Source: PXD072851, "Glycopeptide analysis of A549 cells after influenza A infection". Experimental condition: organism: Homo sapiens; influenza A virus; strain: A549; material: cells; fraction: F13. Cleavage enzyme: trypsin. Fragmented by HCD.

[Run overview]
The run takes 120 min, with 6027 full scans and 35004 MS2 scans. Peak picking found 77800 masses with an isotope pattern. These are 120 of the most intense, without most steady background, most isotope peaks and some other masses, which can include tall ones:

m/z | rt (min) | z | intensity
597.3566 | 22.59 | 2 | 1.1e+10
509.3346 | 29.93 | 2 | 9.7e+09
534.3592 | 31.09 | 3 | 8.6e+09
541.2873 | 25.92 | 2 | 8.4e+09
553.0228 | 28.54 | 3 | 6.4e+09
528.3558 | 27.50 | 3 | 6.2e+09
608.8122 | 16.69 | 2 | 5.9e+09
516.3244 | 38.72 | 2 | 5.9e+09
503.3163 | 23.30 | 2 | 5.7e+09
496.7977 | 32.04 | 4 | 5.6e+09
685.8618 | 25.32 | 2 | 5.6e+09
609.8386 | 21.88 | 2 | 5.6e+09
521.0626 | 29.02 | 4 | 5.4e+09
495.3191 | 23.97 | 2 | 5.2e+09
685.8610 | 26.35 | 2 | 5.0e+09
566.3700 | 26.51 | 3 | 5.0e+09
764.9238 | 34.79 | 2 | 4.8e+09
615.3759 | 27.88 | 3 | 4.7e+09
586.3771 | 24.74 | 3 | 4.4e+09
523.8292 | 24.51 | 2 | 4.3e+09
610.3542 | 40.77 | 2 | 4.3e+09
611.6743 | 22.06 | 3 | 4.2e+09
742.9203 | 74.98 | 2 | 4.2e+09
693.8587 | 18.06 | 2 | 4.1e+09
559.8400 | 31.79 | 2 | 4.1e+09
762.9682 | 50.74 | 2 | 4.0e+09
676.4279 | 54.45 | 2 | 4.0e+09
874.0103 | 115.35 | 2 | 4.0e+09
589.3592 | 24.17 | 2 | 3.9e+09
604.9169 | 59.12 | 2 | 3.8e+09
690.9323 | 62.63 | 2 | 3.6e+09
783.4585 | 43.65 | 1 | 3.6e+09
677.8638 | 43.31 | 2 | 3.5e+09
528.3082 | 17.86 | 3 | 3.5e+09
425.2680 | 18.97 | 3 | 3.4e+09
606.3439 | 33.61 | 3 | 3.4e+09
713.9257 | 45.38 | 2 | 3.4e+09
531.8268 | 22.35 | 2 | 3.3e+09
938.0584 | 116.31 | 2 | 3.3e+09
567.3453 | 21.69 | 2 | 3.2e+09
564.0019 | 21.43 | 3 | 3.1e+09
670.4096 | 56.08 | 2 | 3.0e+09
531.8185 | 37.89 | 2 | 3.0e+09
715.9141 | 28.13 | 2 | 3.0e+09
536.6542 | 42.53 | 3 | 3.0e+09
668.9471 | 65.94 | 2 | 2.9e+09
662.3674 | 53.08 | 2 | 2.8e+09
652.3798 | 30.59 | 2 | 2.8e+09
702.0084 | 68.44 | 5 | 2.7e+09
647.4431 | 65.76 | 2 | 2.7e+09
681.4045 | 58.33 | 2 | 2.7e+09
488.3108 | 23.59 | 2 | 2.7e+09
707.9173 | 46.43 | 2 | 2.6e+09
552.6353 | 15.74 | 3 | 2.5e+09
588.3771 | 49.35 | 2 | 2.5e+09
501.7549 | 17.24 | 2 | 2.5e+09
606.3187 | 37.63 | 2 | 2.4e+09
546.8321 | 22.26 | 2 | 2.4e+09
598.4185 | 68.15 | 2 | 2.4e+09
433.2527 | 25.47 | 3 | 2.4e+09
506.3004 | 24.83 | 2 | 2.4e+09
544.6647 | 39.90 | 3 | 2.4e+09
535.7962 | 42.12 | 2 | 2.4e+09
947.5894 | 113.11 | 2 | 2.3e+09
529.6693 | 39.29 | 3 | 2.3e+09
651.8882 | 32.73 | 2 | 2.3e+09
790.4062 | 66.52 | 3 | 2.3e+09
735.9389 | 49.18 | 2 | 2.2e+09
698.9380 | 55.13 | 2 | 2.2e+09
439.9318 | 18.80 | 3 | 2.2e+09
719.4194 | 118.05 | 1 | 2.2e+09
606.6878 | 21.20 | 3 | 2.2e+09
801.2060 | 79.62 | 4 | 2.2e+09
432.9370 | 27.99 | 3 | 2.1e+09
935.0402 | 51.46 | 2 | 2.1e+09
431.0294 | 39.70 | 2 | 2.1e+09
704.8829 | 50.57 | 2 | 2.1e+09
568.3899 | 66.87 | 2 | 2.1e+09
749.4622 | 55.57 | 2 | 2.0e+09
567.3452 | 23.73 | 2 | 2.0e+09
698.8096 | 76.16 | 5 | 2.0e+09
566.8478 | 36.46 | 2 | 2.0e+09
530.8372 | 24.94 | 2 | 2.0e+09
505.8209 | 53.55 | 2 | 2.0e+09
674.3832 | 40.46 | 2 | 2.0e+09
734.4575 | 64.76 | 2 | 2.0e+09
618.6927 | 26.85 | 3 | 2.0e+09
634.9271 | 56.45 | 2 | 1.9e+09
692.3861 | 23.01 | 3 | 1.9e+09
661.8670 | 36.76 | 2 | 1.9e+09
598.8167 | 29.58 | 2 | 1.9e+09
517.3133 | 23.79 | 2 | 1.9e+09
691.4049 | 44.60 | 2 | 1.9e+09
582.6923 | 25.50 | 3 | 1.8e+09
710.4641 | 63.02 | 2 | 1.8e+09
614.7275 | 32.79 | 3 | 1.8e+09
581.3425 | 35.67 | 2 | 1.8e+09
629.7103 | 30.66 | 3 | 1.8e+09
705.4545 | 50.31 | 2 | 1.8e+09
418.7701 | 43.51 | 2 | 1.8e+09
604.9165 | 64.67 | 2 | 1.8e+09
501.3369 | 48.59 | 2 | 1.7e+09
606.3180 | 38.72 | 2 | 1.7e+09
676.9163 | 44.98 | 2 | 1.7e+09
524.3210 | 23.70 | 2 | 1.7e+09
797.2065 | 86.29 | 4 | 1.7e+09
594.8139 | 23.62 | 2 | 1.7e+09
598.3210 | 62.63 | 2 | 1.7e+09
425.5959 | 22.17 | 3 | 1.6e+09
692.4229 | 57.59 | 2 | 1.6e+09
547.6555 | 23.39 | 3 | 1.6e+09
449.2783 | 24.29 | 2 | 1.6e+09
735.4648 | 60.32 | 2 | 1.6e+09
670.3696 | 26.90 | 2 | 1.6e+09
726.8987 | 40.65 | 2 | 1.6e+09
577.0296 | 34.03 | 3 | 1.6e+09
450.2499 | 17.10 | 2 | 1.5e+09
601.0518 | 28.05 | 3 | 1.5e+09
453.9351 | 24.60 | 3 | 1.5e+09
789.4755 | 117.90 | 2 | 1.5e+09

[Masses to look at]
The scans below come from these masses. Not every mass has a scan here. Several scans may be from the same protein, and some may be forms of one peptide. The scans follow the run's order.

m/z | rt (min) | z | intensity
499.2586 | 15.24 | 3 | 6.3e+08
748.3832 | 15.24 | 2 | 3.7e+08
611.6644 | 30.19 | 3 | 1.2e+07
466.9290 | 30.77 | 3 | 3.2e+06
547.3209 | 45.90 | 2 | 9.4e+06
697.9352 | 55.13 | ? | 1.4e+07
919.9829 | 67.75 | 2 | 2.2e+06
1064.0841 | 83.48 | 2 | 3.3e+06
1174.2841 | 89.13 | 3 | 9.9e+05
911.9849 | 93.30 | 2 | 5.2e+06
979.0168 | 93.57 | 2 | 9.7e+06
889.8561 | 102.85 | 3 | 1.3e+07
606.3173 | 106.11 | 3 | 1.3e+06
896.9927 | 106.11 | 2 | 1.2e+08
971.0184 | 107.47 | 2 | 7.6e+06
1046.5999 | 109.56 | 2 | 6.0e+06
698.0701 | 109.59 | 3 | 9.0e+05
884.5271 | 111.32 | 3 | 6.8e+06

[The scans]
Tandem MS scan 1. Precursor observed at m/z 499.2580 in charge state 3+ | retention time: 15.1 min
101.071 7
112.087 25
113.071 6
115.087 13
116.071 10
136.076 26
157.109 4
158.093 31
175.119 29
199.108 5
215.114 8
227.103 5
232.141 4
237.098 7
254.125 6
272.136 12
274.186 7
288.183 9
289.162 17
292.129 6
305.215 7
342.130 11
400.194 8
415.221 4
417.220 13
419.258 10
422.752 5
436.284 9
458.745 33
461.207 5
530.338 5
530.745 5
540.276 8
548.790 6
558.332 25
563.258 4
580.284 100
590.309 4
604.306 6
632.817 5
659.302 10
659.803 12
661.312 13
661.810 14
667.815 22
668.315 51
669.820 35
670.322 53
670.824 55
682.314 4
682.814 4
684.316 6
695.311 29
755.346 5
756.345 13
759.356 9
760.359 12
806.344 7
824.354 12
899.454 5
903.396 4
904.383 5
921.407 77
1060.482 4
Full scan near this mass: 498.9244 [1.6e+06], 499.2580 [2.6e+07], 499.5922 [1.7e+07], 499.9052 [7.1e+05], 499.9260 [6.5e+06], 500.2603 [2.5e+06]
Ion assignments: [(580.284, "y5"), (921.407, "y8"), (458.745, "b5++"), (158.093, "y1-NH3"), (695.311, "y6"), (175.119, "y1"), (136.076, "imm. Y"), (558.332, "b2-NH3"), (112.087, "imm. R-NH3"), (289.162, "y3"), (417.220, "y4"), (824.354, "y7"), (272.136, "y3-NH3"), (342.130, "int(PED)"), (419.258, "b1"), (288.183, "b2++"), (400.194, "y4-NH3"), (540.276, "b6++"), (215.114, "y2-NH3"), (806.344, "y7-H2O"), (101.071, "imm. Q"), (305.215, "intact tag"), (604.306, "b7++"), (292.129, "int(YQ)"), (227.103, "int(PE)"), (199.108, "int(PE-CO)"), (632.817, "b8++"), (461.207, "y8++"), (530.745, "y9-NH3++"), (899.454, "b5-NH3"), (904.383, "y8-NH3"), (1060.482, "y9-NH3"), (157.109, "y1-H2O"), (903.396, "y8-H2O"), (563.258, "y5-NH3"), (232.141, "y2")]
Peptide: [+304.2071]-NRPEDYQGGR - very strong, 99%

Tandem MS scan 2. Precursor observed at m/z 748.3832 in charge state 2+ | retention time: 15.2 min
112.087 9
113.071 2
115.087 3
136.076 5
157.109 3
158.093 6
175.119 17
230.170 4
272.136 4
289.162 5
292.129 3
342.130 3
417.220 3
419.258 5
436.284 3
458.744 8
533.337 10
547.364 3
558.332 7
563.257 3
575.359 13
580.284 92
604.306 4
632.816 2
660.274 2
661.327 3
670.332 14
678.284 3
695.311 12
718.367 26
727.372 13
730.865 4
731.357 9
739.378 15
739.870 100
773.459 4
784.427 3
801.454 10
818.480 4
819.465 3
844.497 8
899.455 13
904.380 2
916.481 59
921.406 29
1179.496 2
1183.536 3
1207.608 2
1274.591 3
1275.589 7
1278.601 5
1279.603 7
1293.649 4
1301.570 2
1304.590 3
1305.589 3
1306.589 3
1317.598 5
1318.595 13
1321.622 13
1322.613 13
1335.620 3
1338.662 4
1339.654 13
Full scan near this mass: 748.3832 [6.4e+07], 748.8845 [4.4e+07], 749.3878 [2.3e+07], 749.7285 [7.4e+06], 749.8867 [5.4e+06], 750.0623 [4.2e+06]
The same neutral mass as scan 1, at another charge and at about the same time. Recurring here: that scan's b7++, b8++, y1, y3, y4, y5, y6 and y8.
Ion assignments: [(739.870, "prec-NH3++"), (580.284, "y5"), (916.481, "b5"), (921.406, "y8"), (175.119, "y1"), (739.378, "prec-H2O++"), (575.359, "b2"), (899.455, "b5-NH3"), (695.311, "y6"), (801.454, "b4"), (112.087, "imm. R-NH3"), (458.744, "b5++"), (558.332, "b2-NH3"), (158.093, "y1-NH3"), (419.258, "b1"), (289.162, "y3"), (136.076, "imm. Y"), (773.459, "a4"), (604.306, "b7++"), (272.136, "y3-NH3"), (563.257, "y5-NH3"), (678.284, "y6-NH3"), (417.220, "y4"), (661.327, "b9++"), (292.129, "int(YQ)"), (547.364, "a2"), (157.109, "y1-H2O"), (784.427, "b4-NH3"), (342.130, "int(PED)"), (1207.608, "b7"), (904.380, "y8-NH3"), (632.816, "b8++")]
Peptide: [+304.2071]-NRPEDYQGGR - very strong, 99%

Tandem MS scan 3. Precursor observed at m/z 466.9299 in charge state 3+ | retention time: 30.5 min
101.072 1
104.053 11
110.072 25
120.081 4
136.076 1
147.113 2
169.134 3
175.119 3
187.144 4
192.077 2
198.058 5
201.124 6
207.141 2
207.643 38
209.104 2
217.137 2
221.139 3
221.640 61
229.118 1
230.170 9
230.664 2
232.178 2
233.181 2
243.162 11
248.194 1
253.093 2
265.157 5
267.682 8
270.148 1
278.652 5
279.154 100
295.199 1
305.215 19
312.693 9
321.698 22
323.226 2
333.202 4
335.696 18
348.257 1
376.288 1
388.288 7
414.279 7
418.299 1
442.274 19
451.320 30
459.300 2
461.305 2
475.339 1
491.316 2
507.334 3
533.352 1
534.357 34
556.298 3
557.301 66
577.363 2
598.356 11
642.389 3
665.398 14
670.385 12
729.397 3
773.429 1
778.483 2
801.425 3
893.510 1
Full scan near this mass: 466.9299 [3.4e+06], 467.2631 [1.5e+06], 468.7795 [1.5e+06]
Ion assignments: -
Peptide: no confident match

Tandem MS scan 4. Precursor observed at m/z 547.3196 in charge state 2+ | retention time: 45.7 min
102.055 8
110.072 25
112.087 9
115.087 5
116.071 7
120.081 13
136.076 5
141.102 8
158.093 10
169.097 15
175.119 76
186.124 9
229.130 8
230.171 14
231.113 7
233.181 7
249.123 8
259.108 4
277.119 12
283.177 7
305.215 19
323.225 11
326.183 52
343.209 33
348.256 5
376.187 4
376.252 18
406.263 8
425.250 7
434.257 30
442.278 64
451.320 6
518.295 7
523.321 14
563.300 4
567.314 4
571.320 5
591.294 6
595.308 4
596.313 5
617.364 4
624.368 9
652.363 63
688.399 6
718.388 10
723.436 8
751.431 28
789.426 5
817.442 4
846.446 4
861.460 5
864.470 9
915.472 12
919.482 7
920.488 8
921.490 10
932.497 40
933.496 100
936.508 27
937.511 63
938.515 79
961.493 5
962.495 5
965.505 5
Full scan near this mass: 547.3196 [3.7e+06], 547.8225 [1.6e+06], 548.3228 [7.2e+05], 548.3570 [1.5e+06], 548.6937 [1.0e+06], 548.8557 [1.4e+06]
Ion assignments: [(175.119, "y1"), (442.278, "y4"), (652.363, "b3"), (326.183, "y3-NH3"), (343.209, "y3"), (751.431, "b4"), (305.215, "intact tag"), (376.252, "b1"), (523.321, "b2"), (120.081, "imm. F"), (158.093, "y1-NH3"), (718.388, "y6"), (624.368, "a3"), (112.087, "imm. R-NH3"), (102.055, "imm. E"), (229.130, "y2-NH3"), (723.436, "a4"), (425.250, "y4-NH3"), (348.256, "a1"), (571.320, "y5"), (376.187, "int(FEV)")]
Peptide: [+304.2071]-AFEVPAR - very strong, 99%

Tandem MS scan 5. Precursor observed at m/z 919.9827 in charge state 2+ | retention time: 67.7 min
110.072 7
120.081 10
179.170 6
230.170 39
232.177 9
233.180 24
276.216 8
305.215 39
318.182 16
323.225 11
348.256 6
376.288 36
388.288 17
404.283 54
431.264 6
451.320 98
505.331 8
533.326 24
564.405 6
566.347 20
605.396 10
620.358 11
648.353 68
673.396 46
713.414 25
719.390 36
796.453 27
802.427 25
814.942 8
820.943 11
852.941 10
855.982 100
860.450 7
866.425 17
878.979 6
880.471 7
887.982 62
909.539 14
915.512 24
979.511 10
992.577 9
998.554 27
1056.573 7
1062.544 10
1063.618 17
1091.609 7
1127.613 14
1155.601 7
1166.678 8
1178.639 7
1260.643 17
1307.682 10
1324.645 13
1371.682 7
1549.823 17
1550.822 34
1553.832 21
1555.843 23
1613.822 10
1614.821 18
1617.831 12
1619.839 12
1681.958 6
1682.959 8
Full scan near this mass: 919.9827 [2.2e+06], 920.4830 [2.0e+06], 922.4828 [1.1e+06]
Ion assignments: [(451.320, "y1"), (648.353, "b3"), (887.982, "prec-CH4SO++"), (404.283, "b1"), (305.215, "intact tag"), (719.390, "b4"), (376.288, "a1"), (796.453, "y4-CH4SO"), (713.414, "y3"), (802.427, "b5-CH4SO"), (915.512, "b6-CH4SO"), (533.326, "b2"), (566.347, "y2"), (866.425, "b5"), (909.539, "y5-CH4SO"), (1127.613, "y7-CH4SO"), (1324.645, "b9-CH4SO"), (620.358, "a3"), (1062.544, "b7-CH4SO"), (120.081, "imm. F"), (979.511, "b6"), (505.331, "a2"), (860.450, "y4"), (1371.682, "y9-CH4SO"), (1056.573, "y6-CH4SO")]
Peptide: [+304.2071]-VEDAM[+15.9949]LM[+15.9949]FDK[+304.2071] - very strong, 99%

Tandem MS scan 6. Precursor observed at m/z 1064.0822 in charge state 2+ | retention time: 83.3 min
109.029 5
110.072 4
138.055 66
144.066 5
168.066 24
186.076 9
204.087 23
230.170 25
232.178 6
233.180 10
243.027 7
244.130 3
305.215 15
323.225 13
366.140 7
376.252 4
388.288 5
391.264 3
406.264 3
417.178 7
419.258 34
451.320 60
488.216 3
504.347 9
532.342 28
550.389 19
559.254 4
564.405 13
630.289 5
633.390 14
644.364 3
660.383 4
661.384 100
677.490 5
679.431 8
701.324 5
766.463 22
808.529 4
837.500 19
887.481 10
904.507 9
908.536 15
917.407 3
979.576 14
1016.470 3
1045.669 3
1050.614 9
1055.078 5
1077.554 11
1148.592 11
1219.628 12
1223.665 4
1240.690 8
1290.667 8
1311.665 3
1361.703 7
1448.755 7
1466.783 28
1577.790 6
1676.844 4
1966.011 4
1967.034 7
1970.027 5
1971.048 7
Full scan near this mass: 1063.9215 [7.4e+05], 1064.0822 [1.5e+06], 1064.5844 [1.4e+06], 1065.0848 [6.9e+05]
Ion assignments: [(661.384, "b3"), (451.320, "y1"), (419.258, "b1"), (532.342, "b2"), (1466.783, "y11"), (766.463, "y4"), (837.500, "y5"), (550.389, "y2"), (305.215, "intact tag"), (908.536, "y6"), (633.390, "a3"), (979.576, "y7"), (1219.628, "b8"), (1077.554, "b6"), (1148.592, "b7"), (887.481, "b5"), (1050.614, "y8"), (504.347, "a2"), (679.431, "y3"), (1290.667, "b9"), (1240.690, "y9"), (417.178, "int(PEW[+3.9949])"), (1361.703, "b10"), (1577.790, "b12"), (1055.078, "prec-H2O++"), (630.289, "int(PEW[+3.9949]AAA)"), (1223.665, "y9-NH3"), (1676.844, "b13"), (559.254, "int(PEW[+3.9949]AA)"), (391.264, "a1"), (644.364, "b3-NH3"), (488.216, "int(PEW[+3.9949]A)")]
Peptide: [+304.2071]-NLEPEW[+3.9949]AAAASEVK[+304.2071] - strong, 90%

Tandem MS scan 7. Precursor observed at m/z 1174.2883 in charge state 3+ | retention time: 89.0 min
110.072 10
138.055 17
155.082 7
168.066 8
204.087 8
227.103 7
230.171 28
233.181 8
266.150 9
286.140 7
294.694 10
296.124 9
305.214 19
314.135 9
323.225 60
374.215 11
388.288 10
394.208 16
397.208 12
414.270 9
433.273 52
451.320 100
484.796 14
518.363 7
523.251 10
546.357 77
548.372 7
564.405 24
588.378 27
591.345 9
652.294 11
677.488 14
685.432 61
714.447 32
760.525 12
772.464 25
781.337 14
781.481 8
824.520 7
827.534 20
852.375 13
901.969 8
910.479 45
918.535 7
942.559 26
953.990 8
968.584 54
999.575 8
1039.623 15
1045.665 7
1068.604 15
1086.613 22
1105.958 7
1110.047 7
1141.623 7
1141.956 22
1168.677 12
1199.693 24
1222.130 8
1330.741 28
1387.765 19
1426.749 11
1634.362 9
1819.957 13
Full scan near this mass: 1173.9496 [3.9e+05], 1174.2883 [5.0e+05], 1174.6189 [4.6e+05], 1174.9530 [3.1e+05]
Ion assignments: [(451.320, "y1"), (546.357, "b2"), (685.432, "y3"), (968.584, "y6"), (433.273, "b1"), (910.479, "y14++"), (714.447, "b4"), (1330.741, "b10"), (588.378, "y2"), (942.559, "b6"), (772.464, "y4"), (1199.693, "b9"), (1086.613, "b8"), (827.534, "b5"), (305.214, "intact tag"), (1387.765, "b11"), (394.208, "int(PPAQ)"), (1039.623, "y7"), (1068.604, "b8-H2O"), (484.796, "y6++"), (1819.957, "y14"), (397.208, "int(PALD)"), (1426.749, "y10"), (652.294, "int(PPAQEE)"), (523.251, "int(PPAQE)"), (110.072, "imm. H"), (294.694, "y2++"), (314.135, "int(PES)"), (296.124, "int(PES-H2O)"), (266.150, "int(PPA)"), (999.575, "b7"), (953.990, "y15++"), (901.969, "y14-NH3++"), (518.363, "a2"), (227.103, "int(PE)"), (286.140, "int(LDG)"), (155.082, "int(GP)")]
Peptide: [+304.2071]-QLPALDGSLMGPESPPAQEEEAPVSPHK[+304.2071] picked at isotope +1 - very strong, 99%

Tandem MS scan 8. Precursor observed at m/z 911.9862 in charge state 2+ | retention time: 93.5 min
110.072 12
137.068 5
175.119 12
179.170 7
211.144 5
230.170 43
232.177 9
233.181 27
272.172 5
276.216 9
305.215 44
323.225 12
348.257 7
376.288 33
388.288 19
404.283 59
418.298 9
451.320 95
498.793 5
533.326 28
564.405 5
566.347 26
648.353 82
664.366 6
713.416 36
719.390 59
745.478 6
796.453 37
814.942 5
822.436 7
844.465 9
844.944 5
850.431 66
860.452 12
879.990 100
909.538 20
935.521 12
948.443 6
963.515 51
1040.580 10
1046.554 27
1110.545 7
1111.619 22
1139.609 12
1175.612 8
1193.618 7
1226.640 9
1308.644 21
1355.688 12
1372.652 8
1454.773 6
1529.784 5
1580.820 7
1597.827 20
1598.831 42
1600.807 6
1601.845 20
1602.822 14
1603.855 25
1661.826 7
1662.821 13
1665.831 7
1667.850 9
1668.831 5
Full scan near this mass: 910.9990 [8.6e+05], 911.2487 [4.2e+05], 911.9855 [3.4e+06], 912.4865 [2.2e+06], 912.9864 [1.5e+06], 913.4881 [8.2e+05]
Relative to scan 5, this peptide measures about 15.99 Da lighter. Recurring here: scan 5's b1, b2, b3, b4, y1, y2, y3 and y4. Shifted by that mass: that scan's b5 to 850.431, b6 to 963.515.
Ion assignments: [(879.990, "prec-CH4SO++"), (451.320, "y1"), (648.353, "b3"), (850.431, "b5"), (719.390, "b4"), (404.283, "b1"), (963.515, "b6"), (305.215, "intact tag"), (796.453, "y4-CH4SO"), (713.416, "y3"), (376.288, "a1"), (533.326, "b2"), (1046.554, "b7-CH4SO"), (566.347, "y2"), (1111.619, "y7-CH4SO"), (1308.644, "b9-CH4SO"), (909.538, "y5-CH4SO"), (935.521, "a6"), (1355.688, "y9-CH4SO"), (860.452, "y4"), (1040.580, "y6-CH4SO"), (1226.640, "y8-CH4SO"), (1175.612, "y7"), (1372.652, "b9"), (1193.618, "b8-CH4SO"), (1110.545, "b7"), (822.436, "a5")]
Peptide: [+304.2071]-VEDAMLM[+15.9949]FDK[+304.2071] - very strong, 99%

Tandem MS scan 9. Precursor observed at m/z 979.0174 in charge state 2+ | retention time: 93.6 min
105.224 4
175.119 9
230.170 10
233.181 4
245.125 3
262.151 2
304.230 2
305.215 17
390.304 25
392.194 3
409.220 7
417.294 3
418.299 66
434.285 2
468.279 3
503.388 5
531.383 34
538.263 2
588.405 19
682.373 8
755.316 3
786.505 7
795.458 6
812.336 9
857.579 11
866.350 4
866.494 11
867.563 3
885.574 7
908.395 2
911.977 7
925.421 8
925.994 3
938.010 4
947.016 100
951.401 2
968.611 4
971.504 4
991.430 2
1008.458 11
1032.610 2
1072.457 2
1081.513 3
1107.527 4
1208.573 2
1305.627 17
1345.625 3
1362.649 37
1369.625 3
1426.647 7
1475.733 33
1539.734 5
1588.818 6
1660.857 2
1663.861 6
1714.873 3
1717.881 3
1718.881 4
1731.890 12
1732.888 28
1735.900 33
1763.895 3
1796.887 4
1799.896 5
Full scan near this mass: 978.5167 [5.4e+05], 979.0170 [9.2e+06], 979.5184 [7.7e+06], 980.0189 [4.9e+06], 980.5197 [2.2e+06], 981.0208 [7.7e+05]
Ion assignments: [(947.016, "prec-CH4SO++"), (418.299, "b1"), (1362.649, "y13-CH4SO"), (531.383, "b2"), (1475.733, "y14-CH4SO"), (390.304, "a1"), (588.405, "b3"), (1305.627, "y12-CH4SO"), (305.215, "intact tag"), (857.579, "a6"), (1008.458, "y9-CH4SO"), (175.119, "y1"), (812.336, "y7"), (925.421, "y8"), (409.220, "y3"), (885.574, "b6"), (786.505, "b5"), (1426.647, "y13"), (1539.734, "y14"), (503.388, "a2"), (1107.527, "y10-CH4SO"), (968.611, "b7-CH4SO"), (1369.625, "y12"), (245.125, "y2-NH3"), (755.316, "y6"), (867.563, "b6-H2O"), (392.194, "y3-NH3"), (538.263, "y4"), (908.395, "y8-NH3"), (1072.457, "y9"), (1032.610, "b7"), (1208.573, "y11-CH4SO"), (262.151, "y2")]
Peptide: [+304.2071]-LLGPTVM[+15.9949]LGGC[+57.0215]EFSR - very strong, 99%

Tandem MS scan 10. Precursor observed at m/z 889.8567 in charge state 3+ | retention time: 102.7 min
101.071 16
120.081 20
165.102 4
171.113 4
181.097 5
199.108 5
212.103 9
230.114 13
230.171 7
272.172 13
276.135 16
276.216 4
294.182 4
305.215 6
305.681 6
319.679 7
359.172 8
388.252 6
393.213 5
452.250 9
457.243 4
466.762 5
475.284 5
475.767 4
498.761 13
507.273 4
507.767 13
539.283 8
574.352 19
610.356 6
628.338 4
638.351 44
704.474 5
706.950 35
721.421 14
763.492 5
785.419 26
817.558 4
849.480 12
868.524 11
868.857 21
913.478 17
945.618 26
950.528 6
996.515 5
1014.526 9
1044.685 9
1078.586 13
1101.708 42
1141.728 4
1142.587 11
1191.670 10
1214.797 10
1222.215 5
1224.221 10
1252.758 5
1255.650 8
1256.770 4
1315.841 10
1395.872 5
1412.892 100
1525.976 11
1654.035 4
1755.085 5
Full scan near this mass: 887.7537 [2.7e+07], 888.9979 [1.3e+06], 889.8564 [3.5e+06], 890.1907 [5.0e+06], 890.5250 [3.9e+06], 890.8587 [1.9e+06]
Ion assignments: [(1412.892, "y11"), (638.351, "b3"), (1101.708, "y8"), (706.950, "y11++"), (945.618, "y6"), (785.419, "b4"), (868.857, "prec-CH4SO+++ M+1"), (120.081, "imm. F"), (574.352, "b3-CH4SO"), (913.478, "b5"), (276.135, "int(FQ)"), (101.071, "imm. Q"), (721.421, "b4-CH4SO"), (272.172, "y2"), (1078.586, "b7-CH4SO"), (230.114, "int(QT)"), (849.480, "b5-CH4SO"), (1142.587, "b7"), (868.524, "prec-CH4SO+++"), (1525.976, "y12"), (1191.670, "b8-CH4SO"), (1214.797, "y9"), (1315.841, "y10"), (212.103, "int(QT-H2O)"), (1014.526, "b6"), (1044.685, "y7"), (452.250, "b1"), (539.283, "b2"), (950.528, "b6-CH4SO"), (305.215, "intact tag"), (610.356, "a3"), (763.492, "y12++"), (1395.872, "y11-NH3"), (199.108, "int(PT)"), (996.515, "b6-H2O"), (181.097, "int(PT-H2O)"), (1755.085, "y14"), (475.284, "b2-CH4SO"), (704.474, "y3"), (171.113, "int(LG)"), (817.558, "y4"), (1654.035, "y13")]
Peptide: [+304.2071]-M[+15.9949]SVFQTQLPTLGVGALK[+304.2071]PR - very strong, 99%

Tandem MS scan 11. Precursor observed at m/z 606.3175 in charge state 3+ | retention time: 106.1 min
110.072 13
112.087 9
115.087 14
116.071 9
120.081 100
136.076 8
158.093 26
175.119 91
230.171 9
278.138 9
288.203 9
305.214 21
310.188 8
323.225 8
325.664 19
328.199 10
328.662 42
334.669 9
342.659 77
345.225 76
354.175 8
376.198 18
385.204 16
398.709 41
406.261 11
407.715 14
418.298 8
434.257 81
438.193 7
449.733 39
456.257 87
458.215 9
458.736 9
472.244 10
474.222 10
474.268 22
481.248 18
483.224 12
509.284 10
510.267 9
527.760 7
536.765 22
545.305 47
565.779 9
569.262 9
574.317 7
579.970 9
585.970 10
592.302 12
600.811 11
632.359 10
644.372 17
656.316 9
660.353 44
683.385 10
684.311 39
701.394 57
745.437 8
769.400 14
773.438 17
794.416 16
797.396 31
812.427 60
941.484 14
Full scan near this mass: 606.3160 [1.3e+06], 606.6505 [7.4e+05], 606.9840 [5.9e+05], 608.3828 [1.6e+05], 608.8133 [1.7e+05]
Ion assignments: [(120.081, "imm. F"), (175.119, "y1"), (456.257, "y4-H2O"), (434.257, "b1"), (345.225, "y3"), (545.305, "y5"), (684.311, "b3"), (797.396, "b4"), (158.093, "y1-NH3"), (474.268, "y4"), (305.214, "intact tag"), (644.372, "y6"), (769.400, "a4"), (406.261, "a1"), (328.199, "y3-NH3"), (288.203, "y2"), (656.316, "a3"), (112.087, "imm. R-NH3")]
Peptide: [+304.2071]-EPELFQTVAEGLR with an aluminium ion in place of three protons (+23.958 Da); the site is not settled - strong, 90%

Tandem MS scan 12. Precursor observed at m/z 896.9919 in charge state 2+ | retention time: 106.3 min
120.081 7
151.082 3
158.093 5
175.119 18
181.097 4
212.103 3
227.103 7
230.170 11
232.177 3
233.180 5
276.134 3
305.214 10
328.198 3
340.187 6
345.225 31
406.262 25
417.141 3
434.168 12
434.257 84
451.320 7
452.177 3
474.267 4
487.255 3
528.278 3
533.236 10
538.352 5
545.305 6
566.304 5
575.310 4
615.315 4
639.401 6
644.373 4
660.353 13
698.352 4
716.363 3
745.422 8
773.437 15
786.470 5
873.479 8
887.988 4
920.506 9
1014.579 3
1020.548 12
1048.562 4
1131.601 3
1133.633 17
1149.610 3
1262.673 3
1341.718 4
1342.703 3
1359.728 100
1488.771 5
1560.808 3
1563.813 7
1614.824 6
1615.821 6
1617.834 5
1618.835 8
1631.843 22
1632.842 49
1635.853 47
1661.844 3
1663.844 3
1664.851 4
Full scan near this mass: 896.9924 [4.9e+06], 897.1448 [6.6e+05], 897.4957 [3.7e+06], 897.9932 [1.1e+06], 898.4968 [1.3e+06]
Relative to scan 11, the neutral mass is about 23.96 Da lighter. The peaks in common include that scan's b1, y1, y3, y4, y5 and y6. Shifted by that mass: scan 11's b3 to 660.353, b4 to 773.437.
Ion assignments: [(1359.728, "y12"), (434.257, "b1"), (345.225, "y3"), (406.262, "a1"), (175.119, "y1"), (1133.633, "y10"), (773.437, "b4"), (660.353, "b3"), (1020.548, "y9"), (305.214, "intact tag"), (920.506, "b5"), (873.479, "y8"), (745.422, "y7"), (120.081, "imm. F"), (227.103, "int(PE)"), (545.305, "y5"), (340.187, "int(PEL)"), (158.093, "y1-NH3"), (644.373, "y6"), (1048.562, "b6"), (615.315, "int(PELFQ)"), (1341.718, "y12-H2O"), (887.988, "prec-H2O++"), (474.267, "y4"), (1149.610, "b7"), (1342.703, "y12-NH3"), (328.198, "y3-NH3"), (276.134, "int(FQ)"), (1262.673, "y11"), (487.255, "int(PELF)"), (1131.601, "b7-H2O"), (716.363, "int(PELFQT)"), (528.278, "y5-NH3")]
Peptide: [+304.2071]-EPELFQTVAEGLR - very strong, 99%

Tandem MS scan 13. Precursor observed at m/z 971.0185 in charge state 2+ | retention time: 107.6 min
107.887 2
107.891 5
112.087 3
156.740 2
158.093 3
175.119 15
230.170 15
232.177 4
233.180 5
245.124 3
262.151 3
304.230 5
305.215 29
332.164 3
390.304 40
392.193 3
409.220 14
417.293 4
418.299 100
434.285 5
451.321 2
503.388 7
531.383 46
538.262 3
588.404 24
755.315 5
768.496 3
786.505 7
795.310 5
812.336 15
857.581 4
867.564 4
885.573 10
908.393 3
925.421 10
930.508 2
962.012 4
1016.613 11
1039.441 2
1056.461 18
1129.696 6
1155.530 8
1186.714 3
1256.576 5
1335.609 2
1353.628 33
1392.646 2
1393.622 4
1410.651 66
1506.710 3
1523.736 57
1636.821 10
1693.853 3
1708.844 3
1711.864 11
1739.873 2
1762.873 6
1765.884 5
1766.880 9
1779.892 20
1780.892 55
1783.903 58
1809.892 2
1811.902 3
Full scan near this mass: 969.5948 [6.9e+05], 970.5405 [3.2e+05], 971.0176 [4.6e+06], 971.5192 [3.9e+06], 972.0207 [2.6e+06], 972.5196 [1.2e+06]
Relative to scan 9, this peptide measures about 16.00 Da lighter. The peaks in common include scan 9's b6, y1, y2, y3, y4, y6, y7 and y8. Shifted by that mass: that scan's b7 to 1016.613, y9 to 1056.461, y12 to 1353.628, y13 to 1410.651, y14 to 1523.736.
Ion assignments: [(418.299, "b1"), (1410.651, "y13"), (1523.736, "y14"), (531.383, "b2"), (390.304, "a1"), (1353.628, "y12"), (305.215, "intact tag"), (588.404, "b3"), (1056.461, "y9"), (812.336, "y7"), (175.119, "y1"), (409.220, "y3"), (1016.613, "b7"), (925.421, "y8"), (885.573, "b6"), (1155.530, "y10"), (503.388, "a2"), (786.505, "b5"), (1129.696, "b8"), (795.310, "y7-NH3"), (755.315, "y6"), (1256.576, "y11"), (857.581, "a6"), (1393.622, "y13-NH3"), (867.564, "b6-H2O"), (962.012, "prec-H2O++"), (538.262, "y4"), (262.151, "y2"), (768.496, "b5-H2O"), (392.193, "y3-NH3"), (158.093, "y1-NH3"), (112.087, "imm. R-NH3"), (908.393, "y8-NH3"), (1186.714, "b9"), (245.124, "y2-NH3"), (332.164, "int(TVM)"), (1506.710, "y14-NH3"), (1335.609, "y12-H2O"), (1392.646, "y13-H2O"), (1039.441, "y9-NH3")]
Peptide: [+304.2071]-LLGPTVMLGGC[+57.0215]EFSR - very strong, 99%

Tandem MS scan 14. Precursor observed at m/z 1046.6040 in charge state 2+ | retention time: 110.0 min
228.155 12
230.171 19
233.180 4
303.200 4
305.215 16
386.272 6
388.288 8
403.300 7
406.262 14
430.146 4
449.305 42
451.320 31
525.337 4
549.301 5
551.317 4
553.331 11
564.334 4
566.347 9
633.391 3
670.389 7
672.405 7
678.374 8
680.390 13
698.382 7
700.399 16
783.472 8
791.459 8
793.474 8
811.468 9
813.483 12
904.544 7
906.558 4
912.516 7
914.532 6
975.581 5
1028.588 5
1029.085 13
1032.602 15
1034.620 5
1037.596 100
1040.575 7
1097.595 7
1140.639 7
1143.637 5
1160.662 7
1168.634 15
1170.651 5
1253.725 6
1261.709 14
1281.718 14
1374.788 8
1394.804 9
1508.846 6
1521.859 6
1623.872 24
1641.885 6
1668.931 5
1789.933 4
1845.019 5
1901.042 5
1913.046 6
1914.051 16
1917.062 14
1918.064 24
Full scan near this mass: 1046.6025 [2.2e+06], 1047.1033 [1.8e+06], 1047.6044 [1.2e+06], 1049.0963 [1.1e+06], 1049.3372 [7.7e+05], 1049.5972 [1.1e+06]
Ion assignments: [(1037.596, "prec-H2O++"), (451.320, "y1"), (1623.872, "b12-H2O"), (700.399, "b3"), (305.215, "intact tag"), (1032.602, "y7-H2O"), (1168.634, "b8-H2O"), (1281.718, "b9-H2O"), (406.262, "b1"), (1261.709, "y9-H2O"), (680.390, "y3"), (813.483, "b4"), (553.331, "b2"), (1394.804, "b10-H2O"), (566.347, "y2"), (793.474, "y4"), (1374.788, "y10-H2O"), (672.405, "a3"), (1160.662, "y8-H2O"), (1508.846, "b11-H2O"), (1641.885, "b12"), (1521.859, "y11-H2O"), (914.532, "b5"), (1668.931, "y12-H2O"), (975.581, "y6-H2O"), (525.337, "a2"), (906.558, "y5")]
Peptide: [+304.2071]-TFFLTQGSLLNDK[+304.2071] - very strong, 99%

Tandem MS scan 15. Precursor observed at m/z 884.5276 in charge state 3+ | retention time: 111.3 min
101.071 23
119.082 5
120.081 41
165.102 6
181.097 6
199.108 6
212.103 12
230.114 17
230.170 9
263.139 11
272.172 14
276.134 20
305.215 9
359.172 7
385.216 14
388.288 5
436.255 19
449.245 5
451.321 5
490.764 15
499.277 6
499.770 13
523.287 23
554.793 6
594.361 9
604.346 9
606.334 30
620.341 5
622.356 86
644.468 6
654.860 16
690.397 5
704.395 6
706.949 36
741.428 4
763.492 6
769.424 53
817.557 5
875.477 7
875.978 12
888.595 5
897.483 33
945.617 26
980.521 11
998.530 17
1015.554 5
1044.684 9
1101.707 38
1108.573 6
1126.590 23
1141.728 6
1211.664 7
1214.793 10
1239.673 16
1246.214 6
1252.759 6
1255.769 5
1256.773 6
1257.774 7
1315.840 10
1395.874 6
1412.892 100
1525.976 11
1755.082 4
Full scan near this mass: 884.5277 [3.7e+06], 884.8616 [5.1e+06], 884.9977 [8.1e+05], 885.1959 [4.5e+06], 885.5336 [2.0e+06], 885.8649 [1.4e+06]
Against scan 10, this peptide measures about 15.99 Da lighter. The peaks in common include that scan's y8, y9, y10, y11, y11++, y12, y12++ and y14. Shifted by that mass: that scan's b1 to 436.255, b2 to 523.287, b3 to 622.356, b4 to 769.424, b5 to 897.483.
Ion assignments: [(1412.892, "y11"), (622.356, "b3"), (769.424, "b4"), (120.081, "imm. F"), (1101.707, "y8"), (706.949, "y11++"), (897.483, "b5"), (945.617, "y6"), (101.071, "imm. Q"), (523.287, "b2"), (1126.590, "b7"), (276.134, "int(FQ)"), (436.255, "b1"), (230.114, "int(QT)"), (998.530, "b6"), (1239.673, "b8"), (272.172, "y2"), (212.103, "int(QT-H2O)"), (1525.976, "y12"), (980.521, "b6-H2O"), (1315.840, "y10"), (1214.793, "y9"), (1044.684, "y7"), (604.346, "b3-H2O"), (305.215, "intact tag"), (594.361, "a3"), (1395.874, "y11-NH3"), (1108.573, "b7-H2O"), (763.492, "y12++"), (181.097, "int(PT-H2O)"), (199.108, "int(PT)"), (888.595, "y5"), (817.557, "y4"), (1755.082, "y14"), (741.428, "a4")]
Peptide: [+304.2071]-MSVFQTQLPTLGVGALK[+304.2071]PR - very strong, 99%

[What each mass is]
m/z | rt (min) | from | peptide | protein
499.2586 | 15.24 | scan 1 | [+304.2071]-NRPEDYQGGR | PDIA6
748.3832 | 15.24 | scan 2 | [+304.2071]-NRPEDYQGGR | PDIA6
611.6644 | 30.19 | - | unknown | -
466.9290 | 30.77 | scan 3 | unknown | -
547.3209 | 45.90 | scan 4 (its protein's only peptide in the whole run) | [+304.2071]-AFEVPAR | VIL1 (rests on one peptide)
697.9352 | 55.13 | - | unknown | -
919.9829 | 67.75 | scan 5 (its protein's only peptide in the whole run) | [+304.2071]-VEDAM[+15.9949]LM[+15.9949]FDK[+304.2071] | MSI2 (rests on one peptide)
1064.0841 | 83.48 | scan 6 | [+304.2071]-NLEPEW[+3.9949]AAAASEVK[+304.2071] | PDIA6
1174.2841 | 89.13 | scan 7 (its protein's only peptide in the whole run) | [+304.2071]-QLPALDGSLMGPESPPAQEEEAPVSPHK[+304.2071] picked at isotope +1 | KRI1 (rests on one peptide)
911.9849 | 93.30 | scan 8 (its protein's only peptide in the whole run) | [+304.2071]-VEDAMLM[+15.9949]FDK[+304.2071] | MSI2 (rests on one peptide)
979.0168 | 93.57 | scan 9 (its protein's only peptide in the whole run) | [+304.2071]-LLGPTVM[+15.9949]LGGC[+57.0215]EFSR | KRI1 (rests on one peptide)
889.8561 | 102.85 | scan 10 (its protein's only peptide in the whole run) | [+304.2071]-M[+15.9949]SVFQTQLPTLGVGALK[+304.2071]PR | SEC24A (rests on one peptide)
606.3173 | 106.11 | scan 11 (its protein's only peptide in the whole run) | [+304.2071]-EPELFQTVAEGLR with an aluminium ion in place of three protons (+23.958 Da); the site is not settled | EHD1 (rests on one peptide)
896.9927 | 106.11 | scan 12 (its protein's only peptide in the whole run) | [+304.2071]-EPELFQTVAEGLR | EHD1 (rests on one peptide)
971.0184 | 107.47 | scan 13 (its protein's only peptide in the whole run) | [+304.2071]-LLGPTVMLGGC[+57.0215]EFSR | KRI1 (rests on one peptide)
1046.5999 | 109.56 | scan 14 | [+304.2071]-TFFLTQGSLLNDK[+304.2071] | Neuraminidase (A0A3G1S3B9)
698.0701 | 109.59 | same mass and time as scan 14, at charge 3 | [+304.2071]-TFFLTQGSLLNDK[+304.2071] | Neuraminidase (A0A3G1S3B9)
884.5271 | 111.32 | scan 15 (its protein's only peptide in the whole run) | [+304.2071]-MSVFQTQLPTLGVGALK[+304.2071]PR | SEC24A (rests on one peptide)

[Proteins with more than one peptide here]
- Scans 1, 2 and 6: 2 peptides of Protein disulfide-isomerase A6 (PDIA6, Q15084). These scans cover residues 109-118 and 195-208 of its 440 residues.
- Scans 7, 9 and 13: 2 peptides of Protein KRI1 homolog (KRI1, Q8N9T8). These scans cover residues 615-642 and 657-671 of its 703 residues.